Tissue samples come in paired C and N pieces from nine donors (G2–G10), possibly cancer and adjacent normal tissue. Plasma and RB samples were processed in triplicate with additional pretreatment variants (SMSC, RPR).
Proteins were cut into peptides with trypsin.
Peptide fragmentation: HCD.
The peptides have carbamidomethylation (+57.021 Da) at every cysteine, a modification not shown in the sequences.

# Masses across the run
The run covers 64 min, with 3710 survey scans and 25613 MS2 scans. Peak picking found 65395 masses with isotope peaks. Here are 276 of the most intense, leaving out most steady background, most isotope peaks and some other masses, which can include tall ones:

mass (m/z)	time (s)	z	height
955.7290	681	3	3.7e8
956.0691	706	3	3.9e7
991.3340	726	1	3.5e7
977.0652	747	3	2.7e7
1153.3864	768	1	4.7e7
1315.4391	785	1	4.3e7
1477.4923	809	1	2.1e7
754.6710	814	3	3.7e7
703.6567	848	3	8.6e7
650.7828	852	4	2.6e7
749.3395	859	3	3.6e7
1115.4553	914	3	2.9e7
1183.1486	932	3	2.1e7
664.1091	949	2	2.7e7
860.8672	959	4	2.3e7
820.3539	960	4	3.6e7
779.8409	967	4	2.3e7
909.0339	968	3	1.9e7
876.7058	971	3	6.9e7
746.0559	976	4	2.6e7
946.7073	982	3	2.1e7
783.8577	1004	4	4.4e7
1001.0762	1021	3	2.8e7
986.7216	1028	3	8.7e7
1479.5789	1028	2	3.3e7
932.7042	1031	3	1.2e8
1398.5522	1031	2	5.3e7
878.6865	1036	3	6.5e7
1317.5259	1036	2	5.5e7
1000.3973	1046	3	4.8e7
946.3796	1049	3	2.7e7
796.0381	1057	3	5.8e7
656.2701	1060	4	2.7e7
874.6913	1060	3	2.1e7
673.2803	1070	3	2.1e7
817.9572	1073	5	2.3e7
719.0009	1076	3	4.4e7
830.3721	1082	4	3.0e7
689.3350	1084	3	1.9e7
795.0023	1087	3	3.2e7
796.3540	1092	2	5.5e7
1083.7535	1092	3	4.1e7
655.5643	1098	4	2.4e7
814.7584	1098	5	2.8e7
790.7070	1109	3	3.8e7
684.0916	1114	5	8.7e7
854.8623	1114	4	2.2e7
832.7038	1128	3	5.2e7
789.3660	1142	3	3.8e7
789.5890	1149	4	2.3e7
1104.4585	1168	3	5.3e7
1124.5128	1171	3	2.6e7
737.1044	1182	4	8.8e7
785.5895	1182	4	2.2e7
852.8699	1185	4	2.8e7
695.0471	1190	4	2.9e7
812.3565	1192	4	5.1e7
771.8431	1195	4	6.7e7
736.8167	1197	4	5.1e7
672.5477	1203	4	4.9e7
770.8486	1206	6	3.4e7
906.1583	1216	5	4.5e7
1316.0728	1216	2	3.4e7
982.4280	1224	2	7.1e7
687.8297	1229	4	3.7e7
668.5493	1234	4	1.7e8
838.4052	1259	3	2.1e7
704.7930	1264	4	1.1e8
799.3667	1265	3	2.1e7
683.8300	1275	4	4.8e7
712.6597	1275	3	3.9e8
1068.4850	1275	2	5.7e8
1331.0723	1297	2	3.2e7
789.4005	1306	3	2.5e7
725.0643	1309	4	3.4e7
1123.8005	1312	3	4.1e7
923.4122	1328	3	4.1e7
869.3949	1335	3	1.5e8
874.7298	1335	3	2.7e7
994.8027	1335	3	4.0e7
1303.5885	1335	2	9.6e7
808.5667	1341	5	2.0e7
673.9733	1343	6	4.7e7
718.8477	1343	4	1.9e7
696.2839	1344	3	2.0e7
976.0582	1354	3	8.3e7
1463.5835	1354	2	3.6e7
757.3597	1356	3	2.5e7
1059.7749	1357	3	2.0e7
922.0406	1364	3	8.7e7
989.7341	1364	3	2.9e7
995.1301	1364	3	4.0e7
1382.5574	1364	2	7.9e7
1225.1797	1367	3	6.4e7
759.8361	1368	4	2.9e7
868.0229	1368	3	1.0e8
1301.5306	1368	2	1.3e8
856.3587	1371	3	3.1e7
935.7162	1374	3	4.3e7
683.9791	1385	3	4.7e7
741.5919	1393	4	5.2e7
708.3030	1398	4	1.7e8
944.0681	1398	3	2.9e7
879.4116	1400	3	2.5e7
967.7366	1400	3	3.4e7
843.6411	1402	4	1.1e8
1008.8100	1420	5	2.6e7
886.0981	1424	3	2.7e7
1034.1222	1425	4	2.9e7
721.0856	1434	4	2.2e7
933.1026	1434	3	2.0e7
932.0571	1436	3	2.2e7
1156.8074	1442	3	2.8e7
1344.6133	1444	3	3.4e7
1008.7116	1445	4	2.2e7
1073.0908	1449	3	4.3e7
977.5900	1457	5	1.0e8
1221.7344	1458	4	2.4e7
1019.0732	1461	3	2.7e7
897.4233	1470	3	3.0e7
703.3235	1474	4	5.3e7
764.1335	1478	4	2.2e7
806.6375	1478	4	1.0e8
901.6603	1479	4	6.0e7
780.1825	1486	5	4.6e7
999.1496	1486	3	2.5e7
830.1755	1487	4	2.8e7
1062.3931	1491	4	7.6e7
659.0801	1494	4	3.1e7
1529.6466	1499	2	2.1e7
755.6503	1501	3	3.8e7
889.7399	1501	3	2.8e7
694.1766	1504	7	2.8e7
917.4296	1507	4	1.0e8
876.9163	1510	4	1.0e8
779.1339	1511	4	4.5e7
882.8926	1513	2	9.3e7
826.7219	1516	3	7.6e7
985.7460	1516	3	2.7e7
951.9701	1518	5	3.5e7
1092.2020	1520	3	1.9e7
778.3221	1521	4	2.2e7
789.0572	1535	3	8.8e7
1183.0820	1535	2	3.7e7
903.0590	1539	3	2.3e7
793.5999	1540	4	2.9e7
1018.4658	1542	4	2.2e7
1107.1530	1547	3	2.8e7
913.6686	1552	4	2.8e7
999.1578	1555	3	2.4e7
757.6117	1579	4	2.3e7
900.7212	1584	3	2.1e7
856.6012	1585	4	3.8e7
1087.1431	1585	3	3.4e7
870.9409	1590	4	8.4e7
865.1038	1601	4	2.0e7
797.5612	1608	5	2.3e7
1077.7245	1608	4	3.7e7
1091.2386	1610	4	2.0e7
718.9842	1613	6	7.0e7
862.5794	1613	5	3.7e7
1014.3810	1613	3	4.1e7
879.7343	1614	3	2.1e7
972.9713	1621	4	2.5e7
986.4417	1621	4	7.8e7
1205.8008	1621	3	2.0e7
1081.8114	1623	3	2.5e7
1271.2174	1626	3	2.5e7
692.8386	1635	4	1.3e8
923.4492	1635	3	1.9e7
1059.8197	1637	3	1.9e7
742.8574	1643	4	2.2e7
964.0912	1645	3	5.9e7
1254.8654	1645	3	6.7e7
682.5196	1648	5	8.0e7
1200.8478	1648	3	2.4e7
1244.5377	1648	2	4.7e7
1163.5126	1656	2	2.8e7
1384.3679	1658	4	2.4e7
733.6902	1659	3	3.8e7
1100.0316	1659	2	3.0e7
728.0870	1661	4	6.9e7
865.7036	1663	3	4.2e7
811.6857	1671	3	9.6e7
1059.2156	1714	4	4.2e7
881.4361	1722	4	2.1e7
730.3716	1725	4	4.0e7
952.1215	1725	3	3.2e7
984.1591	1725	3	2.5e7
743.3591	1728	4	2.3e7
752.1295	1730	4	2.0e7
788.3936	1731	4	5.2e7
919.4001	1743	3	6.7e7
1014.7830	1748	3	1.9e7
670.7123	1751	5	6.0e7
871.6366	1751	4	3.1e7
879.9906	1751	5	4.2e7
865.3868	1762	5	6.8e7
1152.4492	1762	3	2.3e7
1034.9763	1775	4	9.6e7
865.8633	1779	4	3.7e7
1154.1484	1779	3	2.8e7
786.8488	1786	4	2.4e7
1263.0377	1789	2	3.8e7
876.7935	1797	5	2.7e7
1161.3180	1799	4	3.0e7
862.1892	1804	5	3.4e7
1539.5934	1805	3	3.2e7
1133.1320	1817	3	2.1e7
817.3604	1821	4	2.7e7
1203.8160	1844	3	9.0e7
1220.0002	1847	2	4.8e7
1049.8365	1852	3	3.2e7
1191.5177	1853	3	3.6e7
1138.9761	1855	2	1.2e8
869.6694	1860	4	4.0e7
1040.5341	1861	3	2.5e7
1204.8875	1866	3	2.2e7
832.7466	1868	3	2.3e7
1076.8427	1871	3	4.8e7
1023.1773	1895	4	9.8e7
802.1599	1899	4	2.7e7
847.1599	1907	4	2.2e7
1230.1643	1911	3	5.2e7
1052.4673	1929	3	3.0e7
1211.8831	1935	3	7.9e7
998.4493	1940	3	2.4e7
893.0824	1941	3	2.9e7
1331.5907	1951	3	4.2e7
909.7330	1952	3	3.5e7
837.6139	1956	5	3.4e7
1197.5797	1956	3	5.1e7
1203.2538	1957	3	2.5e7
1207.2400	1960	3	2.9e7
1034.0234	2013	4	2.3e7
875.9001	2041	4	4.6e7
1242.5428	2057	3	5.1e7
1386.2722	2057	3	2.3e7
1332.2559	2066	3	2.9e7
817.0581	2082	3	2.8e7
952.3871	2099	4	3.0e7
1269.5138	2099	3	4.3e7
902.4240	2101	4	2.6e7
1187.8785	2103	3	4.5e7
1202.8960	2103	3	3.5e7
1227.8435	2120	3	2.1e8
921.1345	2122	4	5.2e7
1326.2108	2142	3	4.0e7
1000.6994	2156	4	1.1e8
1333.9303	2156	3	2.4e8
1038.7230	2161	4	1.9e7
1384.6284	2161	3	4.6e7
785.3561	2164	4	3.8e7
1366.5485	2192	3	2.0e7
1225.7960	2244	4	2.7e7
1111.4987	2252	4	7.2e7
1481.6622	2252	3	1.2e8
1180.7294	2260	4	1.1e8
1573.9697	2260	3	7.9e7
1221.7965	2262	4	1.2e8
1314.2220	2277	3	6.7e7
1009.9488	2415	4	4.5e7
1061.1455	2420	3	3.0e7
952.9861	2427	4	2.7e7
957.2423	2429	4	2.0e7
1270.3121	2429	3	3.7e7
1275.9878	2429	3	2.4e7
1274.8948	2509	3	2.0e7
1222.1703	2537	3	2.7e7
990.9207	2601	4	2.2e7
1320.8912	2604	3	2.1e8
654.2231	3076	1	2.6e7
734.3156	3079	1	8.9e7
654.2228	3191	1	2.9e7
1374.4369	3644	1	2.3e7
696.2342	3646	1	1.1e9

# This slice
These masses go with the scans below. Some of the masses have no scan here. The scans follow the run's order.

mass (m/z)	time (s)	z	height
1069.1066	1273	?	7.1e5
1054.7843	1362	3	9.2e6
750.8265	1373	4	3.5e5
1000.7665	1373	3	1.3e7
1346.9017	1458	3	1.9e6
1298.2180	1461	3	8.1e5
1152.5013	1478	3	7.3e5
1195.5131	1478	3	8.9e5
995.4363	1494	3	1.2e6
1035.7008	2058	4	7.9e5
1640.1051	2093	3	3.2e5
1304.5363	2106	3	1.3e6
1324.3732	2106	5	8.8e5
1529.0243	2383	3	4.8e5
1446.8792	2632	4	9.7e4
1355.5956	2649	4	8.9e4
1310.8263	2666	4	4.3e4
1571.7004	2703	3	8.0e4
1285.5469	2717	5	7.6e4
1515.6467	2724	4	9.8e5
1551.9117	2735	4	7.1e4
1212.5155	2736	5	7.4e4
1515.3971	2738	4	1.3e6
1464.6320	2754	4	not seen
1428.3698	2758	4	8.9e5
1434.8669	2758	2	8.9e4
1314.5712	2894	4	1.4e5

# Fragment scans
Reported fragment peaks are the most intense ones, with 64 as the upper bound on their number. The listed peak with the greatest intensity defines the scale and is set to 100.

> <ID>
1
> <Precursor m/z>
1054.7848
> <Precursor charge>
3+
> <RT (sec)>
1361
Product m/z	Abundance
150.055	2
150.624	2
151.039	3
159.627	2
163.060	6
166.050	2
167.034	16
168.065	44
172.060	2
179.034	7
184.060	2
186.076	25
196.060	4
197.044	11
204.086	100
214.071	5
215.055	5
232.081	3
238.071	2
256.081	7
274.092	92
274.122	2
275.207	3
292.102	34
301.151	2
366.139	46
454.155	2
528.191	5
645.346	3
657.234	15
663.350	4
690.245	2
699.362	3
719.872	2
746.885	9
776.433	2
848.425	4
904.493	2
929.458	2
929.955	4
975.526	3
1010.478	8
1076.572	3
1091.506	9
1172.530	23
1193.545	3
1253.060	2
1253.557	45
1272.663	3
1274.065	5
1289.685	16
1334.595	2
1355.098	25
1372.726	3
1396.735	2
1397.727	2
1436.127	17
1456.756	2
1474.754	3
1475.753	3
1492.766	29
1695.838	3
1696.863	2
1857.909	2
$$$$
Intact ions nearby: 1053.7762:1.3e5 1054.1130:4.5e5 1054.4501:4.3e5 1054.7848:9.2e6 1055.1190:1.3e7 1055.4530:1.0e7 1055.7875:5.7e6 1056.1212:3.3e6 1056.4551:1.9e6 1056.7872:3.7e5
Peak assignments: 275.207 [y2], 663.350 [y5], 776.433 [y6], 904.493 [y7], 975.526 [y8], 1076.572 [y9], 645.346 [y5-H2O], 168.065 [HexNAc-2H2O], 186.076 [HexNAc-H2O], 204.086 [HexNAc], 274.092 [NeuAc-H2O], 292.102 [NeuAc], 366.139 [HexHexNAc], 528.191 [Hex2HexNAc], 657.234 [HexHexNAcNeuAc], 746.885 [Y1++], 848.425 [Y2++], 929.458 [Y3++], 1010.478 [Y4++], 1091.506 [Y5++], 1289.685 [Y0], 1492.766 [Y1], 1695.838 [Y2], 1857.909 [Y3], 274.122 [int. IC], 301.151 [int. TAQ], 929.955 [Y3++ M+1]
Candidates, best first: {"N[Glycan:HexNAc3Hex6NeuAc1]VTAQICIDKK": "90%"}

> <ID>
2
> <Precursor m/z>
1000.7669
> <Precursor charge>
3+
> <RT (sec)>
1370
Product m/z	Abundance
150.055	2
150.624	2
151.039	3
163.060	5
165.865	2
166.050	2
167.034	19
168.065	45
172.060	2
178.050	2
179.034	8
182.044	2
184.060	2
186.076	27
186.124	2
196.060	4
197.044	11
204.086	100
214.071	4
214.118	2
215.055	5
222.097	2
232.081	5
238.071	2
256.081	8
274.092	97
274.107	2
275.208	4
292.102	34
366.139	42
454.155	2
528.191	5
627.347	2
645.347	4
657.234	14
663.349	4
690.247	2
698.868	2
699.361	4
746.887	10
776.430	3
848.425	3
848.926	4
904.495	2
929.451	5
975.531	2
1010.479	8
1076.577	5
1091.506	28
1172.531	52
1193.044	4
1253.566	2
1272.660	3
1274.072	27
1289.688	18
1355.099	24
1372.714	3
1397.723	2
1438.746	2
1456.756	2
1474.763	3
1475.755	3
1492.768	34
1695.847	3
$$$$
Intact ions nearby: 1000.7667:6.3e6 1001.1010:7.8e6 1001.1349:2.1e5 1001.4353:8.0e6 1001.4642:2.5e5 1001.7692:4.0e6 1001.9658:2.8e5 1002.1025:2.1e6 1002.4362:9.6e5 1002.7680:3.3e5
Peak assignments: 275.208 [y2], 663.349 [y5], 776.430 [y6], 904.495 [y7], 975.531 [y8], 1076.577 [y9], 214.118 [b2], 627.347 [b6], 186.124 [a2], 168.065 [HexNAc-2H2O], 186.076 [HexNAc-H2O], 204.086 [HexNAc], 274.092 [NeuAc-H2O], 292.102 [NeuAc], 366.139 [HexHexNAc], 528.191 [Hex2HexNAc], 657.234 [HexHexNAcNeuAc], 746.887 [Y1++], 848.425 [Y2++], 929.451 [Y3++], 1010.479 [Y4++], 1091.506 [Y5++], 1289.688 [Y0], 1492.768 [Y1], 1695.847 [Y2], 848.926 [Y2++ M+1]
Candidates, best first: {"N[Glycan:HexNAc3Hex5NeuAc1]VTAQICIDKK": "90%"}

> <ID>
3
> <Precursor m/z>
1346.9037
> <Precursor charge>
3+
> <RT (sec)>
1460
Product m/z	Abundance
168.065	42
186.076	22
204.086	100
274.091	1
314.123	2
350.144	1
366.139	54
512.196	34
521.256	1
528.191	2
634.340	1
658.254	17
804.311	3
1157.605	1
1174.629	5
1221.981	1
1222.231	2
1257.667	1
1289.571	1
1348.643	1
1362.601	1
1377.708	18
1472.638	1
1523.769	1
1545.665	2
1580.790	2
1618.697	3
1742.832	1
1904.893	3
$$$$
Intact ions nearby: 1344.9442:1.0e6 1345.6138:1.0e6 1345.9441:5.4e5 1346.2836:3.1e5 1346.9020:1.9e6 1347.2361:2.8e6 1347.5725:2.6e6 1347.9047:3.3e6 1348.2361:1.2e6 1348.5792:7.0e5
Peak assignments: 521.256 [y5], 634.340 [y6], 168.065 [HexNAc-2H2O], 186.076 [HexNAc-H2O], 204.086 [HexNAc], 366.139 [HexHexNAc], 512.196 [HexHexNAcFuc], 528.191 [Hex2HexNAc], 1174.629 [Y0], 1377.708 [Y1], 1523.769 [Y1+Fuc], 1580.790 [Y2], 1742.832 [Y3], 1904.893 [Y4]
Candidates, best first: {"IVDVNLTSEGK carrying about 2864 Da of N-glycan of unsettled composition": "90%"}

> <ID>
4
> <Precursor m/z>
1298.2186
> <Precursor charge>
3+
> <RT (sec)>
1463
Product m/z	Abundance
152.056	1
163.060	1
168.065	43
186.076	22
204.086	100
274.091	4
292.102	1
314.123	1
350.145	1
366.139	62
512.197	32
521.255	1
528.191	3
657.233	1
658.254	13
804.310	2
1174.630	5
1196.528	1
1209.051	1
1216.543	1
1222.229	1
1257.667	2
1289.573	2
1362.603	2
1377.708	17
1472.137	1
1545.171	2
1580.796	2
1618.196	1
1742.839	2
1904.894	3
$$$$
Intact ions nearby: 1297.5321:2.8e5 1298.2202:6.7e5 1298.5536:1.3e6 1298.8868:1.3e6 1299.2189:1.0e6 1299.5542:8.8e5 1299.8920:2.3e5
Peak assignments: nothing assigned
Candidates, best first: no reliable match

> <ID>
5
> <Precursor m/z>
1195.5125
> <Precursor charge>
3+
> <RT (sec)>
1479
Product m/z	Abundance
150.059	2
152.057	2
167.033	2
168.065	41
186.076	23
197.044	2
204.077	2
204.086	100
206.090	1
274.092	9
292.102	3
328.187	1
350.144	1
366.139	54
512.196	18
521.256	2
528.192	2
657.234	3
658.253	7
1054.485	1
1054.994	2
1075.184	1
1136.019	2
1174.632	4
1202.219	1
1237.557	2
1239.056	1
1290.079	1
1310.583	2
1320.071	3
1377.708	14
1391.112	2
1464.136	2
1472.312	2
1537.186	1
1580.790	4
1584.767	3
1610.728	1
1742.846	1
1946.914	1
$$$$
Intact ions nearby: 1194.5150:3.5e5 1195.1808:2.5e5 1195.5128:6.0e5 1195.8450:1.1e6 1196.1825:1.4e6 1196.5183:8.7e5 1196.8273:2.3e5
Peak assignments: 521.256 [y5], 328.187 [b3], 168.065 [HexNAc-2H2O], 186.076 [HexNAc-H2O], 204.086 [HexNAc], 274.092 [NeuAc-H2O], 292.102 [NeuAc], 366.139 [HexHexNAc], 512.196 [HexHexNAcFuc], 528.192 [Hex2HexNAc], 657.234 [HexHexNAcNeuAc], 1174.632 [Y0], 1377.708 [Y1], 1580.790 [Y2], 1742.846 [Y3]
Candidates, best first: {"IVDVNLTSEGK carrying about 2409 Da of N-glycan of unsettled composition, taking the precursor as the M+1 isotope peak": "90%"}

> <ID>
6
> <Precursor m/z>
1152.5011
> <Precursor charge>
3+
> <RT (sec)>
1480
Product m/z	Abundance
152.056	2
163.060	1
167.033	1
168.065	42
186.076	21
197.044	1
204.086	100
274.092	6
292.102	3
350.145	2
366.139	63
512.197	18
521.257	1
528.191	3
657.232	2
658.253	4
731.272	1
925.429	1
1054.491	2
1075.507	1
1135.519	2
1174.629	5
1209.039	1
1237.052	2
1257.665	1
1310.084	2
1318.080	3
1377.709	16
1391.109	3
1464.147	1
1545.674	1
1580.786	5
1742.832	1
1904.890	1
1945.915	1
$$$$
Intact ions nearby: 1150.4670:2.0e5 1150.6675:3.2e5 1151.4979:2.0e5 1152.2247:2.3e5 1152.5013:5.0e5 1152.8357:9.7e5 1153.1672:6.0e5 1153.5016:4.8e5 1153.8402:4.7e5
Peak assignments: nothing assigned
Candidates, best first: unidentified

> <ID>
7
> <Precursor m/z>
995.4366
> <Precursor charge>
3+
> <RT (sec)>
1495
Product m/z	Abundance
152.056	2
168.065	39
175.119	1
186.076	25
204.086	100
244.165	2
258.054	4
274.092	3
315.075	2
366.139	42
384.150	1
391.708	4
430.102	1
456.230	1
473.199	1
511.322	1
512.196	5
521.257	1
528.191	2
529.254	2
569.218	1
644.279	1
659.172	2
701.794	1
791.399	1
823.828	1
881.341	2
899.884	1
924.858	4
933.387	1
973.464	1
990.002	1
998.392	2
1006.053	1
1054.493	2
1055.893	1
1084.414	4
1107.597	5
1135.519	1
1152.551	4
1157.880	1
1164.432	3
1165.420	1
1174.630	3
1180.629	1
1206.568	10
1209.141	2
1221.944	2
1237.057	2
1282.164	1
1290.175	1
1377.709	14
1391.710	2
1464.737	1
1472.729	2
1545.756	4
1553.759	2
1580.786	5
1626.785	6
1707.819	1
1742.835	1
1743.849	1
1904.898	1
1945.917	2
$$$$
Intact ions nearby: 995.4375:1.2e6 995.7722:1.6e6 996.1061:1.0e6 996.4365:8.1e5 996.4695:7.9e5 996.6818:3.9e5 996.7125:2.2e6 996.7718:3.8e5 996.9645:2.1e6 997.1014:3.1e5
Peak assignments: nothing assigned
Candidates, best first: none found

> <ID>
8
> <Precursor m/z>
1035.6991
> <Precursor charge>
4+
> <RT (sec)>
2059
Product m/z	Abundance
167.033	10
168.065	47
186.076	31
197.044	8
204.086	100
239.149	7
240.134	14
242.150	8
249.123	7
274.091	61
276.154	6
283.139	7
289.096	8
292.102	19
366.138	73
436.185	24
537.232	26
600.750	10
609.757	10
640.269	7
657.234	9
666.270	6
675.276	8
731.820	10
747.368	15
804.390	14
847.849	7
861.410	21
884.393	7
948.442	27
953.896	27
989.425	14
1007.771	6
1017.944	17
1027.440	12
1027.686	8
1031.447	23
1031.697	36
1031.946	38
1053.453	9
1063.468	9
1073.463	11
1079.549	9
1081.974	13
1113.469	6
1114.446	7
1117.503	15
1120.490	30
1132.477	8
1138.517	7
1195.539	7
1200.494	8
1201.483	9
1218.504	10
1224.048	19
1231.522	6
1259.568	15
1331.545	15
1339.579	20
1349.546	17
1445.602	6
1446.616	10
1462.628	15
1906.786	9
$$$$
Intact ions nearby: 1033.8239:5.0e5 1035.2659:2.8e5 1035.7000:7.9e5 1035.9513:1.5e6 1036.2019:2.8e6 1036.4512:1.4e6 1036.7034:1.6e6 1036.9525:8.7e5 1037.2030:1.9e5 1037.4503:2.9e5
Peak assignments: 276.154 [y2], 436.185 [y3], 537.232 [y4], 747.368 [y6], 804.390 [y7], 861.410 [y8], 948.442 [y9], 1063.468 [y10], 1120.490 [y11], 1906.786 [y18], 953.896 [y18++], 1017.944 [y19++], 1081.974 [y20++], 1138.517 [y21++], 1195.539 [y22++], 1224.048 [y23++], 1259.568 [y24++], 1339.579 [y25++], 242.150 [b2], 1218.504 [b10], 609.757 [b10++], 1349.546 [b11], 675.276 [b11++], 1462.628 [b12], 731.820 [b12++], 989.425 [b17++], 1053.453 [b18++], 1117.503 [b19++], 1446.616 [b25++], 1231.522 [y12-NH3], 1073.463 [y20-NH3++], 640.269 [b5-NH3], 884.393 [b7-NH3], 1113.469 [b9-H2O], 1114.446 [b9-NH3], 1200.494 [b10-H2O], 1201.483 [b10-NH3], 600.750 [b10-H2O++], 1331.545 [b11-H2O], 666.270 [b11-H2O++], 1445.602 [b12-NH3], 1031.447 [precursor-NH3++++], 283.139 [int. PGQ], 289.096 [int. CQ], 1031.697 [precursor-NH3++++ M+1], 1031.946 [precursor-NH3++++ M+2]
Candidates, best first: {"QLYDHMIDDSMICAGNLQKPGQDTCQGDSGGPLTCEK": "99%"}

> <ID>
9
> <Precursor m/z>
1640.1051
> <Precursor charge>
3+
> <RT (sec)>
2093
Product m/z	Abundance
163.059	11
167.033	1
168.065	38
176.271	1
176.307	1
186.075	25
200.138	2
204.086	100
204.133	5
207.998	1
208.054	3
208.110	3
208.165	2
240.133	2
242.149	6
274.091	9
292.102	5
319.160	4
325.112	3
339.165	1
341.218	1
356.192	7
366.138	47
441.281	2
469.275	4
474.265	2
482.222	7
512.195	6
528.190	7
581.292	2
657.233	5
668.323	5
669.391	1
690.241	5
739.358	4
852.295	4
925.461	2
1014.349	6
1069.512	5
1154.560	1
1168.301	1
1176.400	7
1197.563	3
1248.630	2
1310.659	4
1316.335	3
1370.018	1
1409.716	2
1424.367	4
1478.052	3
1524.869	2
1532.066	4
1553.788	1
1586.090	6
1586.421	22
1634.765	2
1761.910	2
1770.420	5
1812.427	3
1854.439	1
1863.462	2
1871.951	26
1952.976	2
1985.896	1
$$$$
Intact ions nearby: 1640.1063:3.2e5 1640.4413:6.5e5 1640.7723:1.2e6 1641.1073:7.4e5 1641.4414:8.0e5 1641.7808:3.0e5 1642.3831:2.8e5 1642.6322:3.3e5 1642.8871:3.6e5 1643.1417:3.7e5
Peak assignments: 204.133 [y2], 319.160 [y3], 482.222 [y4], 581.292 [y5], 668.323 [y6], 739.358 [y7], 925.461 [y9], 1069.512 [y11], 1197.563 [y12], 1310.659 [y13], 1409.716 [y14], 1553.788 [y16], 242.149 [b2], 356.192 [b3], 469.275 [b4], 669.391 [b6], 1524.869 [b14], 339.165 [b3-NH3], 441.281 [a4], 168.065 [HexNAc-2H2O], 186.075 [HexNAc-H2O], 204.086 [HexNAc], 366.138 [HexHexNAc], 528.190 [Hex2HexNAc], 1370.018 [Y3+++], 1478.052 [Y5+++], 1770.420 [Y0++], 1871.951 [Y1++], 341.218 [int. NIL]
Candidates, best first: {"IQNILSEKPTVTTVYANNGSVLQGSSVASVYDGK carrying about 1378 Da of N-glycan of unsettled composition": "90%"}

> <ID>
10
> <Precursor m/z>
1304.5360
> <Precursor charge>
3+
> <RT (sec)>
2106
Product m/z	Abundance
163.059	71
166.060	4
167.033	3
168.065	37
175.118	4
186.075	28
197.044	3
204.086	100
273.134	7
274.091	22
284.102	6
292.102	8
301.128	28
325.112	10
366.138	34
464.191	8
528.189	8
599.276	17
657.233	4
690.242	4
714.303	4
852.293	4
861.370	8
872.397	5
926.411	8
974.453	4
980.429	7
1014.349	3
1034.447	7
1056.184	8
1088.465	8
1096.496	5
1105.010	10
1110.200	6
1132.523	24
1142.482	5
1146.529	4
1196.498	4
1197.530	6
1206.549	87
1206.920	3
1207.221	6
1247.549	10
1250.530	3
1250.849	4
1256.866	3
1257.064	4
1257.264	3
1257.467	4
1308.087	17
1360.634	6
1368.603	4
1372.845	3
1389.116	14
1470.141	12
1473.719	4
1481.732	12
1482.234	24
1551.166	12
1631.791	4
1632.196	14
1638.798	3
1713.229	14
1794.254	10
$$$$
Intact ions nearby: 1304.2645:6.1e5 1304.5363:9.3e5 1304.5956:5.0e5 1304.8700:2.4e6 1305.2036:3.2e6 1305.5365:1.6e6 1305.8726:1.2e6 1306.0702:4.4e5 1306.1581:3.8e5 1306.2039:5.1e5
Peak assignments: 175.118 [y1], 599.276 [y5], 714.303 [y6], 861.370 [y7], 974.453 [y8], 1132.523 [y10], 1247.549 [y11], 1360.634 [y12], 1473.719 [y13], 1631.791 [y15], 301.128 [b2], 464.191 [b3], 273.134 [a2], 168.065 [HexNAc-2H2O], 186.075 [HexNAc-H2O], 204.086 [HexNAc], 366.138 [HexHexNAc], 528.189 [Hex2HexNAc], 872.397 [Y2+++], 926.411 [Y3+++], 980.429 [Y4+++], 1034.447 [Y5+++], 1105.010 [Y0++], 1206.549 [Y1++], 1308.087 [Y2++], 1389.116 [Y3++], 1470.141 [Y4++], 1551.166 [Y5++]
Candidates, best first: {"YHYNGTLLDGTLFDSSYSR carrying about 1703 Da of N-glycan of unsettled composition": "90%"}

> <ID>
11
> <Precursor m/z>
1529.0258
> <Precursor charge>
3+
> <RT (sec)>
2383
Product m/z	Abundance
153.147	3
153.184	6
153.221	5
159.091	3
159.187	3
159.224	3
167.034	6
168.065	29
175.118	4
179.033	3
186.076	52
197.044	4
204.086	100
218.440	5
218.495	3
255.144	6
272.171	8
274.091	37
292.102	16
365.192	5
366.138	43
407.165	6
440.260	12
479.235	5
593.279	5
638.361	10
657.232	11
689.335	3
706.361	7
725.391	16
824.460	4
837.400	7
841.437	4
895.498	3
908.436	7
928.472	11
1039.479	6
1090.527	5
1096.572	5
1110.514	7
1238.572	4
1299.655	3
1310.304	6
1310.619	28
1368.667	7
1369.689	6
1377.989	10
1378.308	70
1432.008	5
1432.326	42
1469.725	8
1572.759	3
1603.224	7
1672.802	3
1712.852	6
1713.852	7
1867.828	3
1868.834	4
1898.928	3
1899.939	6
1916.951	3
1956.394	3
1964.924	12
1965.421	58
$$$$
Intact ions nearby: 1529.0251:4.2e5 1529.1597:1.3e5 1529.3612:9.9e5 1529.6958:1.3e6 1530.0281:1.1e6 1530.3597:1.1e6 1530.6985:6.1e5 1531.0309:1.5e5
Peak assignments: 175.118 [y1], 272.171 [y2], 440.260 [y4], 638.361 [y6], 725.391 [y7], 824.460 [y8], 895.498 [y9], 1096.572 [y11], 1469.725 [y15], 1712.852 [y18], 1898.928 [y19], 365.192 [b4], 479.235 [b5], 593.279 [b6], 706.361 [b7], 837.400 [b8], 908.436 [b9], 1039.479 [b10], 1110.514 [b11], 1238.572 [b12], 1867.828 [b18], 255.144 [y2-NH3], 1603.224 [y31-H2O++], 689.335 [b7-NH3], 168.065 [HexNAc-2H2O], 186.076 [HexNAc-H2O], 204.086 [HexNAc], 274.091 [NeuAc-H2O], 292.102 [NeuAc], 366.138 [HexHexNAc], 657.232 [HexHexNAcNeuAc], 1964.924 [Y0++], 159.091 [imm. W], 1713.852 [y18 M+1], 1868.834 [b18 M+1], 1899.939 [y19 M+1]
Candidates, best first: {"GVAHNNLMAMAQETGDNLYWGSVTGSQSNAVSPTPAPR with O-linked sugar of composition HexNAc1Hex1NeuAc1 (+656.228 Da); the site is not settled": "90%"}

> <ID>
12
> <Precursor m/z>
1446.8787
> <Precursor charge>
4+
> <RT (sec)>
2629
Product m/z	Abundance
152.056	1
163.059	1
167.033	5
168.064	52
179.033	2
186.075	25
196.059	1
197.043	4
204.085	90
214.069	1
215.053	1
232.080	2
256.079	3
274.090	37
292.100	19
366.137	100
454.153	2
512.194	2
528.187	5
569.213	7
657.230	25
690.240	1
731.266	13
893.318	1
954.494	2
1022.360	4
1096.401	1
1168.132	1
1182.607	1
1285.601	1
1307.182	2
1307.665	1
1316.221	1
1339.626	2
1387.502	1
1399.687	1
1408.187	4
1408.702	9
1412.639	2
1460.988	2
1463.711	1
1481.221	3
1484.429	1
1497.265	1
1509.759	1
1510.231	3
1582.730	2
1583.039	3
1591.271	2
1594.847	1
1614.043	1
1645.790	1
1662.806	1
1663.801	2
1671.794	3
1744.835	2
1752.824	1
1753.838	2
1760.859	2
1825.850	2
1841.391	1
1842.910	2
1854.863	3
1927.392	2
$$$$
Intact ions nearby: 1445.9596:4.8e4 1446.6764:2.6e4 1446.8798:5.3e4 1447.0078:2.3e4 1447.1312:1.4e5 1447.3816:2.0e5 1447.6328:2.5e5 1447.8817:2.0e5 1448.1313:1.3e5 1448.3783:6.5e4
Peak assignments: nothing assigned
Candidates, best first: no confident match

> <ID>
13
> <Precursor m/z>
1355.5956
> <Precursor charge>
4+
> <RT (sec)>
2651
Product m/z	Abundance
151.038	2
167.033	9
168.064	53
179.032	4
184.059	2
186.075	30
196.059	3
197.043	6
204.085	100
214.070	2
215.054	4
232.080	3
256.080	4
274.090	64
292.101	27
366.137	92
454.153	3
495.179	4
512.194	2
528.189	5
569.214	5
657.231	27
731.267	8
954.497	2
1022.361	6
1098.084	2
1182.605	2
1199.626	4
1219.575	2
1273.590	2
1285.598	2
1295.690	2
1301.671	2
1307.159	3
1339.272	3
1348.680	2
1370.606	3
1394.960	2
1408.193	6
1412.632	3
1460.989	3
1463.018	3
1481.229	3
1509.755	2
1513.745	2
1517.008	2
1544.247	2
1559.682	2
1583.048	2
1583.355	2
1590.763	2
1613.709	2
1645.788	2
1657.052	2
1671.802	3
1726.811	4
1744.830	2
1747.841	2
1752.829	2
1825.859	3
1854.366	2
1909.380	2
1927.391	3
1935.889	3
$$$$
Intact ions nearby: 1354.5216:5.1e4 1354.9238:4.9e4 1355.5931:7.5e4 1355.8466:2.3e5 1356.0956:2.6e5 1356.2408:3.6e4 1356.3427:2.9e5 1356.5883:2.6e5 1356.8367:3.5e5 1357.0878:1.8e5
Peak assignments: nothing assigned
Candidates, best first: no confident match

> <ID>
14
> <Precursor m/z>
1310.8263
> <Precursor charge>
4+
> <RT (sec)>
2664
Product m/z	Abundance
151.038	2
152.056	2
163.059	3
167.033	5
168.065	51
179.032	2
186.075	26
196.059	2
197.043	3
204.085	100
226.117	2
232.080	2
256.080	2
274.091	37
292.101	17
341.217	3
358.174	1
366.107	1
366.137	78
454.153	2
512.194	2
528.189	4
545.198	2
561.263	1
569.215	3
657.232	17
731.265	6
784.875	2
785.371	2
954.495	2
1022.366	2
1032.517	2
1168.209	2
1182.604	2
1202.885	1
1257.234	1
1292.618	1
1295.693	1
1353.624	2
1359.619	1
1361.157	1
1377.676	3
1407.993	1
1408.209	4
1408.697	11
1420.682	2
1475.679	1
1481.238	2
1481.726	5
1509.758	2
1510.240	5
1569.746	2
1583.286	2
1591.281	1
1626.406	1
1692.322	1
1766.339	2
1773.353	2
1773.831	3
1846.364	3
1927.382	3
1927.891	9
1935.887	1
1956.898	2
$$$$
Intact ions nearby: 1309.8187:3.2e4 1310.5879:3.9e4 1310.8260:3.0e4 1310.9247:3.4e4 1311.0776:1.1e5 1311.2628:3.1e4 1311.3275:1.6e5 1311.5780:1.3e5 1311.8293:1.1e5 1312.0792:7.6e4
Peak assignments: nothing assigned
Candidates, best first: unassigned

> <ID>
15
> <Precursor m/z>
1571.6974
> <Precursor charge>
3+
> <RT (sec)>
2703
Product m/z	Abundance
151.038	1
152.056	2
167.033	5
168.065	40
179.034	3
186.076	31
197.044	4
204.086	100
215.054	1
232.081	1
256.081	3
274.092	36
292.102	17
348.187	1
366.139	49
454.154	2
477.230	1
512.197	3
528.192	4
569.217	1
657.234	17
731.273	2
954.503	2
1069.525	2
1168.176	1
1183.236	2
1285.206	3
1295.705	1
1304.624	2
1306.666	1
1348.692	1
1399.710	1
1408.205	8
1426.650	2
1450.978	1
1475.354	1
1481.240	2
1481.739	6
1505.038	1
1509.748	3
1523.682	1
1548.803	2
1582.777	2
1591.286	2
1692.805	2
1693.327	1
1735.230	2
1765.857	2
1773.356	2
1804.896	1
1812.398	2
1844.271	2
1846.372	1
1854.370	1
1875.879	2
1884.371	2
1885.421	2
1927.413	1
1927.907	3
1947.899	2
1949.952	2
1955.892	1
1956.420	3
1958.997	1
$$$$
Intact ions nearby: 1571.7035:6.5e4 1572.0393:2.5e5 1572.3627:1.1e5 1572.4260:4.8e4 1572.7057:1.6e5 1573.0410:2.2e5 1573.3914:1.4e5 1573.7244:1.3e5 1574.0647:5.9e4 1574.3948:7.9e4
Peak assignments: 348.187 [y3], 477.230 [y4], 954.503 [y8], 1069.525 [y9], 1295.705 [y11], 168.065 [HexNAc-2H2O], 186.076 [HexNAc-H2O], 204.086 [HexNAc], 274.092 [NeuAc-H2O], 292.102 [NeuAc], 366.139 [HexHexNAc], 512.197 [HexHexNAcFuc], 528.192 [Hex2HexNAc], 657.234 [HexHexNAcNeuAc], 1306.666 [Y0++], 1408.205 [Y1++], 1481.240 [Y1+Fuc++], 1509.748 [Y2++], 1582.777 [Y2+Fuc++], 1481.739 [Y1+Fuc++ M+1]
Candidates, best first: {"AFEN[Glycan:HexNAc5Hex4Fuc1NeuAc1]VTDLQWLILDHNLLENSK": "90%"}

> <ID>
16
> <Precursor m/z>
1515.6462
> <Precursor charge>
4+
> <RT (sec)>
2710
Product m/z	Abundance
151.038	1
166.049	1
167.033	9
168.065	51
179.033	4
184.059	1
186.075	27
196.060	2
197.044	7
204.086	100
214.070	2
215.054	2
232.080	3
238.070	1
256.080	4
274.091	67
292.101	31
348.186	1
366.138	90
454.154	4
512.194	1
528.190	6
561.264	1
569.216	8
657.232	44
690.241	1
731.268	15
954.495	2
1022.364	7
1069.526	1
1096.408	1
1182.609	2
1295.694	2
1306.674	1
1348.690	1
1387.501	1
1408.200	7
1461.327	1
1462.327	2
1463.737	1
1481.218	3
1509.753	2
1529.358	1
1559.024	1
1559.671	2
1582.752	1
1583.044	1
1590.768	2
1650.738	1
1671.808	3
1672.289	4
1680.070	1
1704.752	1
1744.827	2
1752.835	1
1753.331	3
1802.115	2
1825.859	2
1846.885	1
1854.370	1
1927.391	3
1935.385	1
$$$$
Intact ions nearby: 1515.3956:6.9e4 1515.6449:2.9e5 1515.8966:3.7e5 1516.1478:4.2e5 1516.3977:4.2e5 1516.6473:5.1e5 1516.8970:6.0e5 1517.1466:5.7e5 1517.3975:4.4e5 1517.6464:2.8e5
Peak assignments: 348.186 [y3], 954.495 [y8], 1069.526 [y9], 1182.609 [y10], 1295.694 [y11], 561.264 [b5], 168.065 [HexNAc-2H2O], 186.075 [HexNAc-H2O], 204.086 [HexNAc], 274.091 [NeuAc-H2O], 292.101 [NeuAc], 366.138 [HexHexNAc], 512.194 [HexHexNAcFuc], 528.190 [Hex2HexNAc], 657.232 [HexHexNAcNeuAc], 1306.674 [Y0++], 1408.200 [Y1++], 1481.218 [Y1+Fuc++], 1509.753 [Y2++], 1590.768 [Y3++], 1671.808 [Y4++], 1752.835 [Y5++], 1753.331 [Y5++ M+1]
Candidates, best first: {"AFENVTDLQWLILDHNLLENSK carrying about 3447 Da of N-glycan of unsettled composition": "90%"}

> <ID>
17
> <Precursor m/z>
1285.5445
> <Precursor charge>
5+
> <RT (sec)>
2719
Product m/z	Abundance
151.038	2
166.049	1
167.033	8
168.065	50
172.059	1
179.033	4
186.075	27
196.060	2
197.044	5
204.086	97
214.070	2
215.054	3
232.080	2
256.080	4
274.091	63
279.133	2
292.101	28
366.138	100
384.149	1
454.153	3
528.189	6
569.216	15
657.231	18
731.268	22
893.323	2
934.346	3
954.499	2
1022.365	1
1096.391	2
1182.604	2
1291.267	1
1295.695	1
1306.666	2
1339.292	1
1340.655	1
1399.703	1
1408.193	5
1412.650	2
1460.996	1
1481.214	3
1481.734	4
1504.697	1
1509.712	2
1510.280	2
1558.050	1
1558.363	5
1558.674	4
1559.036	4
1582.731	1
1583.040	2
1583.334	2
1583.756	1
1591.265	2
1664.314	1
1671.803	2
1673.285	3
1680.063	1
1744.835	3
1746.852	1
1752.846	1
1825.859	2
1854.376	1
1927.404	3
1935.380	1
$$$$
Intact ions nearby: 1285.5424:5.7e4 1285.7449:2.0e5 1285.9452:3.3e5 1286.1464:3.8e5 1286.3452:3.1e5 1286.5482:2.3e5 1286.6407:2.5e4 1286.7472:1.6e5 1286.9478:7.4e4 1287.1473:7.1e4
Peak assignments: nothing assigned
Candidates, best first: no reliable match

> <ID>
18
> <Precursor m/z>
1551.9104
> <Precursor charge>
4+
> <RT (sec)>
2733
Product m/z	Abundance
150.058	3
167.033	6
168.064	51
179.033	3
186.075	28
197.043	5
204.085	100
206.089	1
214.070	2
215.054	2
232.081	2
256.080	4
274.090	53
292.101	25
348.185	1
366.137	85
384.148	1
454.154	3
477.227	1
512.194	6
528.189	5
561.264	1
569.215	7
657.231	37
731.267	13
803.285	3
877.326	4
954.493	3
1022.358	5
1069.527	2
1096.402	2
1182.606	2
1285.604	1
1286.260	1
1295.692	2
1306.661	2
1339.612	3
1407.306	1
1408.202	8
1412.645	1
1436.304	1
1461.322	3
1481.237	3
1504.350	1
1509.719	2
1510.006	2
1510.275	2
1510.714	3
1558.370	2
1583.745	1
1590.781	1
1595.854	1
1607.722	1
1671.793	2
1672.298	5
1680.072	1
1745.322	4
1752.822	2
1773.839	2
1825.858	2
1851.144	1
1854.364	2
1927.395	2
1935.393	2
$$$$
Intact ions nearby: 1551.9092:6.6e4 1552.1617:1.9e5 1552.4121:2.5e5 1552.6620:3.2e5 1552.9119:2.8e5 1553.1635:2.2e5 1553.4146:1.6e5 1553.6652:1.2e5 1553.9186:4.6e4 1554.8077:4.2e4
Peak assignments: 348.185 [y3], 477.227 [y4], 954.493 [y8], 1069.527 [y9], 1182.606 [y10], 1295.692 [y11], 561.264 [b5], 168.064 [HexNAc-2H2O], 186.075 [HexNAc-H2O], 204.085 [HexNAc], 274.090 [NeuAc-H2O], 292.101 [NeuAc], 366.137 [HexHexNAc], 512.194 [HexHexNAcFuc], 528.189 [Hex2HexNAc], 657.231 [HexHexNAcNeuAc], 1306.661 [Y0++], 1408.202 [Y1++], 1481.237 [Y1+Fuc++], 1590.781 [Y3++], 1671.793 [Y4++], 1752.822 [Y5++], 1672.298 [Y4++ M+1]
Candidates, best first: {"AFENVTDLQWLILDHNLLENSK plus an N-glycan near 3592 Da; its composition is open": "90%"}

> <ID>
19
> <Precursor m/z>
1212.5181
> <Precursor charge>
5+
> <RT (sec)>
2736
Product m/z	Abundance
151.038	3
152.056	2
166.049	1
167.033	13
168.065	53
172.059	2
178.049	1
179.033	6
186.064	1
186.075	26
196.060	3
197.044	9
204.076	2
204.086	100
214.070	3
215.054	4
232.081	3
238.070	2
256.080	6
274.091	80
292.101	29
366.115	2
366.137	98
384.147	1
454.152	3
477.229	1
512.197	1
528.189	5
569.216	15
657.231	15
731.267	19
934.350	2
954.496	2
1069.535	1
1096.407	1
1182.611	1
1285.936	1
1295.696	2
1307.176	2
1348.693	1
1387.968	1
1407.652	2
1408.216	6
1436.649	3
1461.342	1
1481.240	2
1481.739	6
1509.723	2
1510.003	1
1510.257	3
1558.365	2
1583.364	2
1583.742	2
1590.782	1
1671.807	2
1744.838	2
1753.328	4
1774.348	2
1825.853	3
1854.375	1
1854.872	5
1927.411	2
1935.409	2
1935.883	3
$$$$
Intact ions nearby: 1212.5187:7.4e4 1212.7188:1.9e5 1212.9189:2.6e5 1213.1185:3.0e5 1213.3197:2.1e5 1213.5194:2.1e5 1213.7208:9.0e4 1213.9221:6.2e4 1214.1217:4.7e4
Peak assignments: 477.229 [y4], 954.496 [y8], 1069.535 [y9], 1182.611 [y10], 1295.696 [y11], 168.065 [HexNAc-2H2O], 186.075 [HexNAc-H2O], 204.086 [HexNAc], 274.091 [NeuAc-H2O], 292.101 [NeuAc], 366.137 [HexHexNAc], 512.197 [HexHexNAcFuc], 528.189 [Hex2HexNAc], 657.231 [HexHexNAcNeuAc], 1408.216 [Y1++], 1481.240 [Y1+Fuc++], 1590.782 [Y3++], 1671.807 [Y4++], 1481.739 [Y1+Fuc++ M+1]
Candidates, best first: {"AFENVTDLQWLILDHNLLENSK carrying about 3446 Da of N-glycan of unsettled composition": "90%"}

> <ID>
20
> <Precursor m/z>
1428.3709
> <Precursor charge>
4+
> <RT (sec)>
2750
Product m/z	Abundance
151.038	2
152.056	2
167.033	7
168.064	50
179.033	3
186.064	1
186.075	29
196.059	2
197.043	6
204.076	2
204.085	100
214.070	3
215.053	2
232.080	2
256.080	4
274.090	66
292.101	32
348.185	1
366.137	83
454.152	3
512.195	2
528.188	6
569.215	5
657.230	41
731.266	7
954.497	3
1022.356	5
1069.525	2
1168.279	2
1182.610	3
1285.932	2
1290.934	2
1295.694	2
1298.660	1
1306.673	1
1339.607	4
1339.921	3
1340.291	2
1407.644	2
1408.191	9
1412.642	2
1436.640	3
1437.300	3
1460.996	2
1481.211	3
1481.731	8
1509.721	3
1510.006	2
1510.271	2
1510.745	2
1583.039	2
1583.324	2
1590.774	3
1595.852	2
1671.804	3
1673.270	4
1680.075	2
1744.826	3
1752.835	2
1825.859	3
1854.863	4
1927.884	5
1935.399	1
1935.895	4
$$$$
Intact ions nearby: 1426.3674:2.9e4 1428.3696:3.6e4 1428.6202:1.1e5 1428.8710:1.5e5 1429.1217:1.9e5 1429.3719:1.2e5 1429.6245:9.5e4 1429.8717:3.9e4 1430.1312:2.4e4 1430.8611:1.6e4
Peak assignments: 348.185 [y3], 954.497 [y8], 1069.525 [y9], 1182.610 [y10], 1295.694 [y11], 168.064 [HexNAc-2H2O], 186.075 [HexNAc-H2O], 204.085 [HexNAc], 274.090 [NeuAc-H2O], 292.101 [NeuAc], 366.137 [HexHexNAc], 512.195 [HexHexNAcFuc], 528.188 [Hex2HexNAc], 657.230 [HexHexNAcNeuAc], 1306.673 [Y0++], 1590.774 [Y3++], 1671.804 [Y4++], 1752.835 [Y5++]
Candidates, best first: {"AFENVTDLQWLILDHNLLENSK with an N-glycan of about 3098 Da, composition not settled": "90%"}

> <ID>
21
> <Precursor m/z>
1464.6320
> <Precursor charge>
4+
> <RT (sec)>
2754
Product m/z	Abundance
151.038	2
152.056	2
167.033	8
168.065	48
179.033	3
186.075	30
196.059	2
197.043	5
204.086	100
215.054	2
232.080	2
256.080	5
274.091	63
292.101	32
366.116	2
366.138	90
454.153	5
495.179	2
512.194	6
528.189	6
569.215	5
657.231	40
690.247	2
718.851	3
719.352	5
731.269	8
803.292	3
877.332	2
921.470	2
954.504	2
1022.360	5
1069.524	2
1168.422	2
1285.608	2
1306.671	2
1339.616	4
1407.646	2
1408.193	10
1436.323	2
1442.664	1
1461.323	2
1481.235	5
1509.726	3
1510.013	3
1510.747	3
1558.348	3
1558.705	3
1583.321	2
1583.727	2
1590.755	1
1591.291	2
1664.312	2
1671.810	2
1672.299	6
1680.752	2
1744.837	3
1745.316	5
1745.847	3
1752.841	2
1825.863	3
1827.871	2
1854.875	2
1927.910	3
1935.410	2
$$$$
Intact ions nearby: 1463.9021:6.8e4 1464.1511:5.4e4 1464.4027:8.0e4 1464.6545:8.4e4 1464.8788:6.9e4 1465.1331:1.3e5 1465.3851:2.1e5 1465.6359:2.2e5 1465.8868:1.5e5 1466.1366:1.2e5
Peak assignments: nothing assigned
Candidates, best first: no confident match

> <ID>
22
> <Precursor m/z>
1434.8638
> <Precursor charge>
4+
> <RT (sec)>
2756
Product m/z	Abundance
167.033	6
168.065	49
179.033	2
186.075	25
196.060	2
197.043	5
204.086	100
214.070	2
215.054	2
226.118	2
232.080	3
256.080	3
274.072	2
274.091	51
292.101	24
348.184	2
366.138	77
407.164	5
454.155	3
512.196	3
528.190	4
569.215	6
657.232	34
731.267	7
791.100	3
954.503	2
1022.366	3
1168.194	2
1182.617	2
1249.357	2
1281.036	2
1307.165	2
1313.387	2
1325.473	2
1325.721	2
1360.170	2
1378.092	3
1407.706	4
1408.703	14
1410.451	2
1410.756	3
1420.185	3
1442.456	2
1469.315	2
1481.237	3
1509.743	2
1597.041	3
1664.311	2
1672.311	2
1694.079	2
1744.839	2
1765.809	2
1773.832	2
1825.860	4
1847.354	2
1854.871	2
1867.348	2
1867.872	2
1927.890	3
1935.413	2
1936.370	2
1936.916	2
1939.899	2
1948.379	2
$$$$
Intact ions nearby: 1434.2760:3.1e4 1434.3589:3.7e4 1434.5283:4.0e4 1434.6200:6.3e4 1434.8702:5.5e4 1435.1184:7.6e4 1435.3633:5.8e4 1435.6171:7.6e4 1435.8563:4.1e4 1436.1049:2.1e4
Peak assignments: nothing assigned
Candidates, best first: no reliable match

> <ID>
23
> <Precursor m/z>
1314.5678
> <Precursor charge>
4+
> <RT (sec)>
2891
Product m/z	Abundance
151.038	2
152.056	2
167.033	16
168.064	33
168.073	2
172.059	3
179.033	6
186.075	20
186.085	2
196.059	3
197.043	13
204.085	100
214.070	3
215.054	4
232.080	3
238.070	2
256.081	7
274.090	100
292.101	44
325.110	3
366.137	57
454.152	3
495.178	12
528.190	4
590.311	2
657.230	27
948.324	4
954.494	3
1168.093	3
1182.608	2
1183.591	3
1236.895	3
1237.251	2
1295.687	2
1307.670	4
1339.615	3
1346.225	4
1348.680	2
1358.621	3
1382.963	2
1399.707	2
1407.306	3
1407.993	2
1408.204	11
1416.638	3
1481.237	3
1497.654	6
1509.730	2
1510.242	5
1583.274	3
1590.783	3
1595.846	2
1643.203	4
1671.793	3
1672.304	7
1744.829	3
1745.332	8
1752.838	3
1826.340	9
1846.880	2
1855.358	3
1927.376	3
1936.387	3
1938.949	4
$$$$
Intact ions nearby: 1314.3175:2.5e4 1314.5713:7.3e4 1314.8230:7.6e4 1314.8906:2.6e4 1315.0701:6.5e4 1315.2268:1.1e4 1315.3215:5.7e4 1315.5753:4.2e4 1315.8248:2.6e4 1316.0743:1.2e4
Peak assignments: nothing assigned
Candidates, best first: not identified

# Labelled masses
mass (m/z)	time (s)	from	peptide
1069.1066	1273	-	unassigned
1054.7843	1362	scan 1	N[Glycan:HexNAc3Hex6NeuAc1]VTAQICIDKK
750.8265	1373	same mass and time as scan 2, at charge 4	N[Glycan:HexNAc3Hex5NeuAc1]VTAQICIDKK
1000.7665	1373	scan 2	N[Glycan:HexNAc3Hex5NeuAc1]VTAQICIDKK
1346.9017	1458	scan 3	IVDVNLTSEGK with an N-glycan of about 2864 Da, composition not settled
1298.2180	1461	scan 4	unassigned
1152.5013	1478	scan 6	unassigned
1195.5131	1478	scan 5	IVDVNLTSEGK carrying about 2409 Da of N-glycan of unsettled composition, taking the precursor as the M+1 isotope peak
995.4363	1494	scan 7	unassigned
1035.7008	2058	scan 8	QLYDHMIDDSMICAGNLQKPGQDTCQGDSGGPLTCEK
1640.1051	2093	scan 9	IQNILSEKPTVTTVYANNGSVLQGSSVASVYDGK carrying about 1378 Da of N-glycan of unsettled composition
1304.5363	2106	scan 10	YHYNGTLLDGTLFDSSYSR, glycosylated (about 1703 Da of glycan, composition uncertain)
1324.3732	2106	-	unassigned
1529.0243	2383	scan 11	GVAHNNLMAMAQETGDNLYWGSVTGSQSNAVSPTPAPR, carrying O-linked sugar of composition HexNAc1Hex1NeuAc1 (+656.228 Da) at an undetermined site
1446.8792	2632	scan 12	unassigned
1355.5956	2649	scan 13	unassigned
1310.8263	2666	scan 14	unassigned
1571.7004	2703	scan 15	AFEN[Glycan:HexNAc5Hex4Fuc1NeuAc1]VTDLQWLILDHNLLENSK
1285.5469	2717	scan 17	unassigned
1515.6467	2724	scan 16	AFENVTDLQWLILDHNLLENSK with an N-glycan of about 3447 Da, composition not settled
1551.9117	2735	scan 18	AFENVTDLQWLILDHNLLENSK with an N-glycan of about 3592 Da, composition not settled
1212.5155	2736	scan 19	AFENVTDLQWLILDHNLLENSK carrying about 3446 Da of N-glycan of unsettled composition
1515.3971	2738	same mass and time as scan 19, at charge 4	AFENVTDLQWLILDHNLLENSK plus an N-glycan near 3446 Da; its composition is open
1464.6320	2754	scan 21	unassigned
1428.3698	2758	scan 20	AFENVTDLQWLILDHNLLENSK with an N-glycan of about 3098 Da, composition not settled
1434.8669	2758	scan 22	unassigned
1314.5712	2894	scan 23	unassigned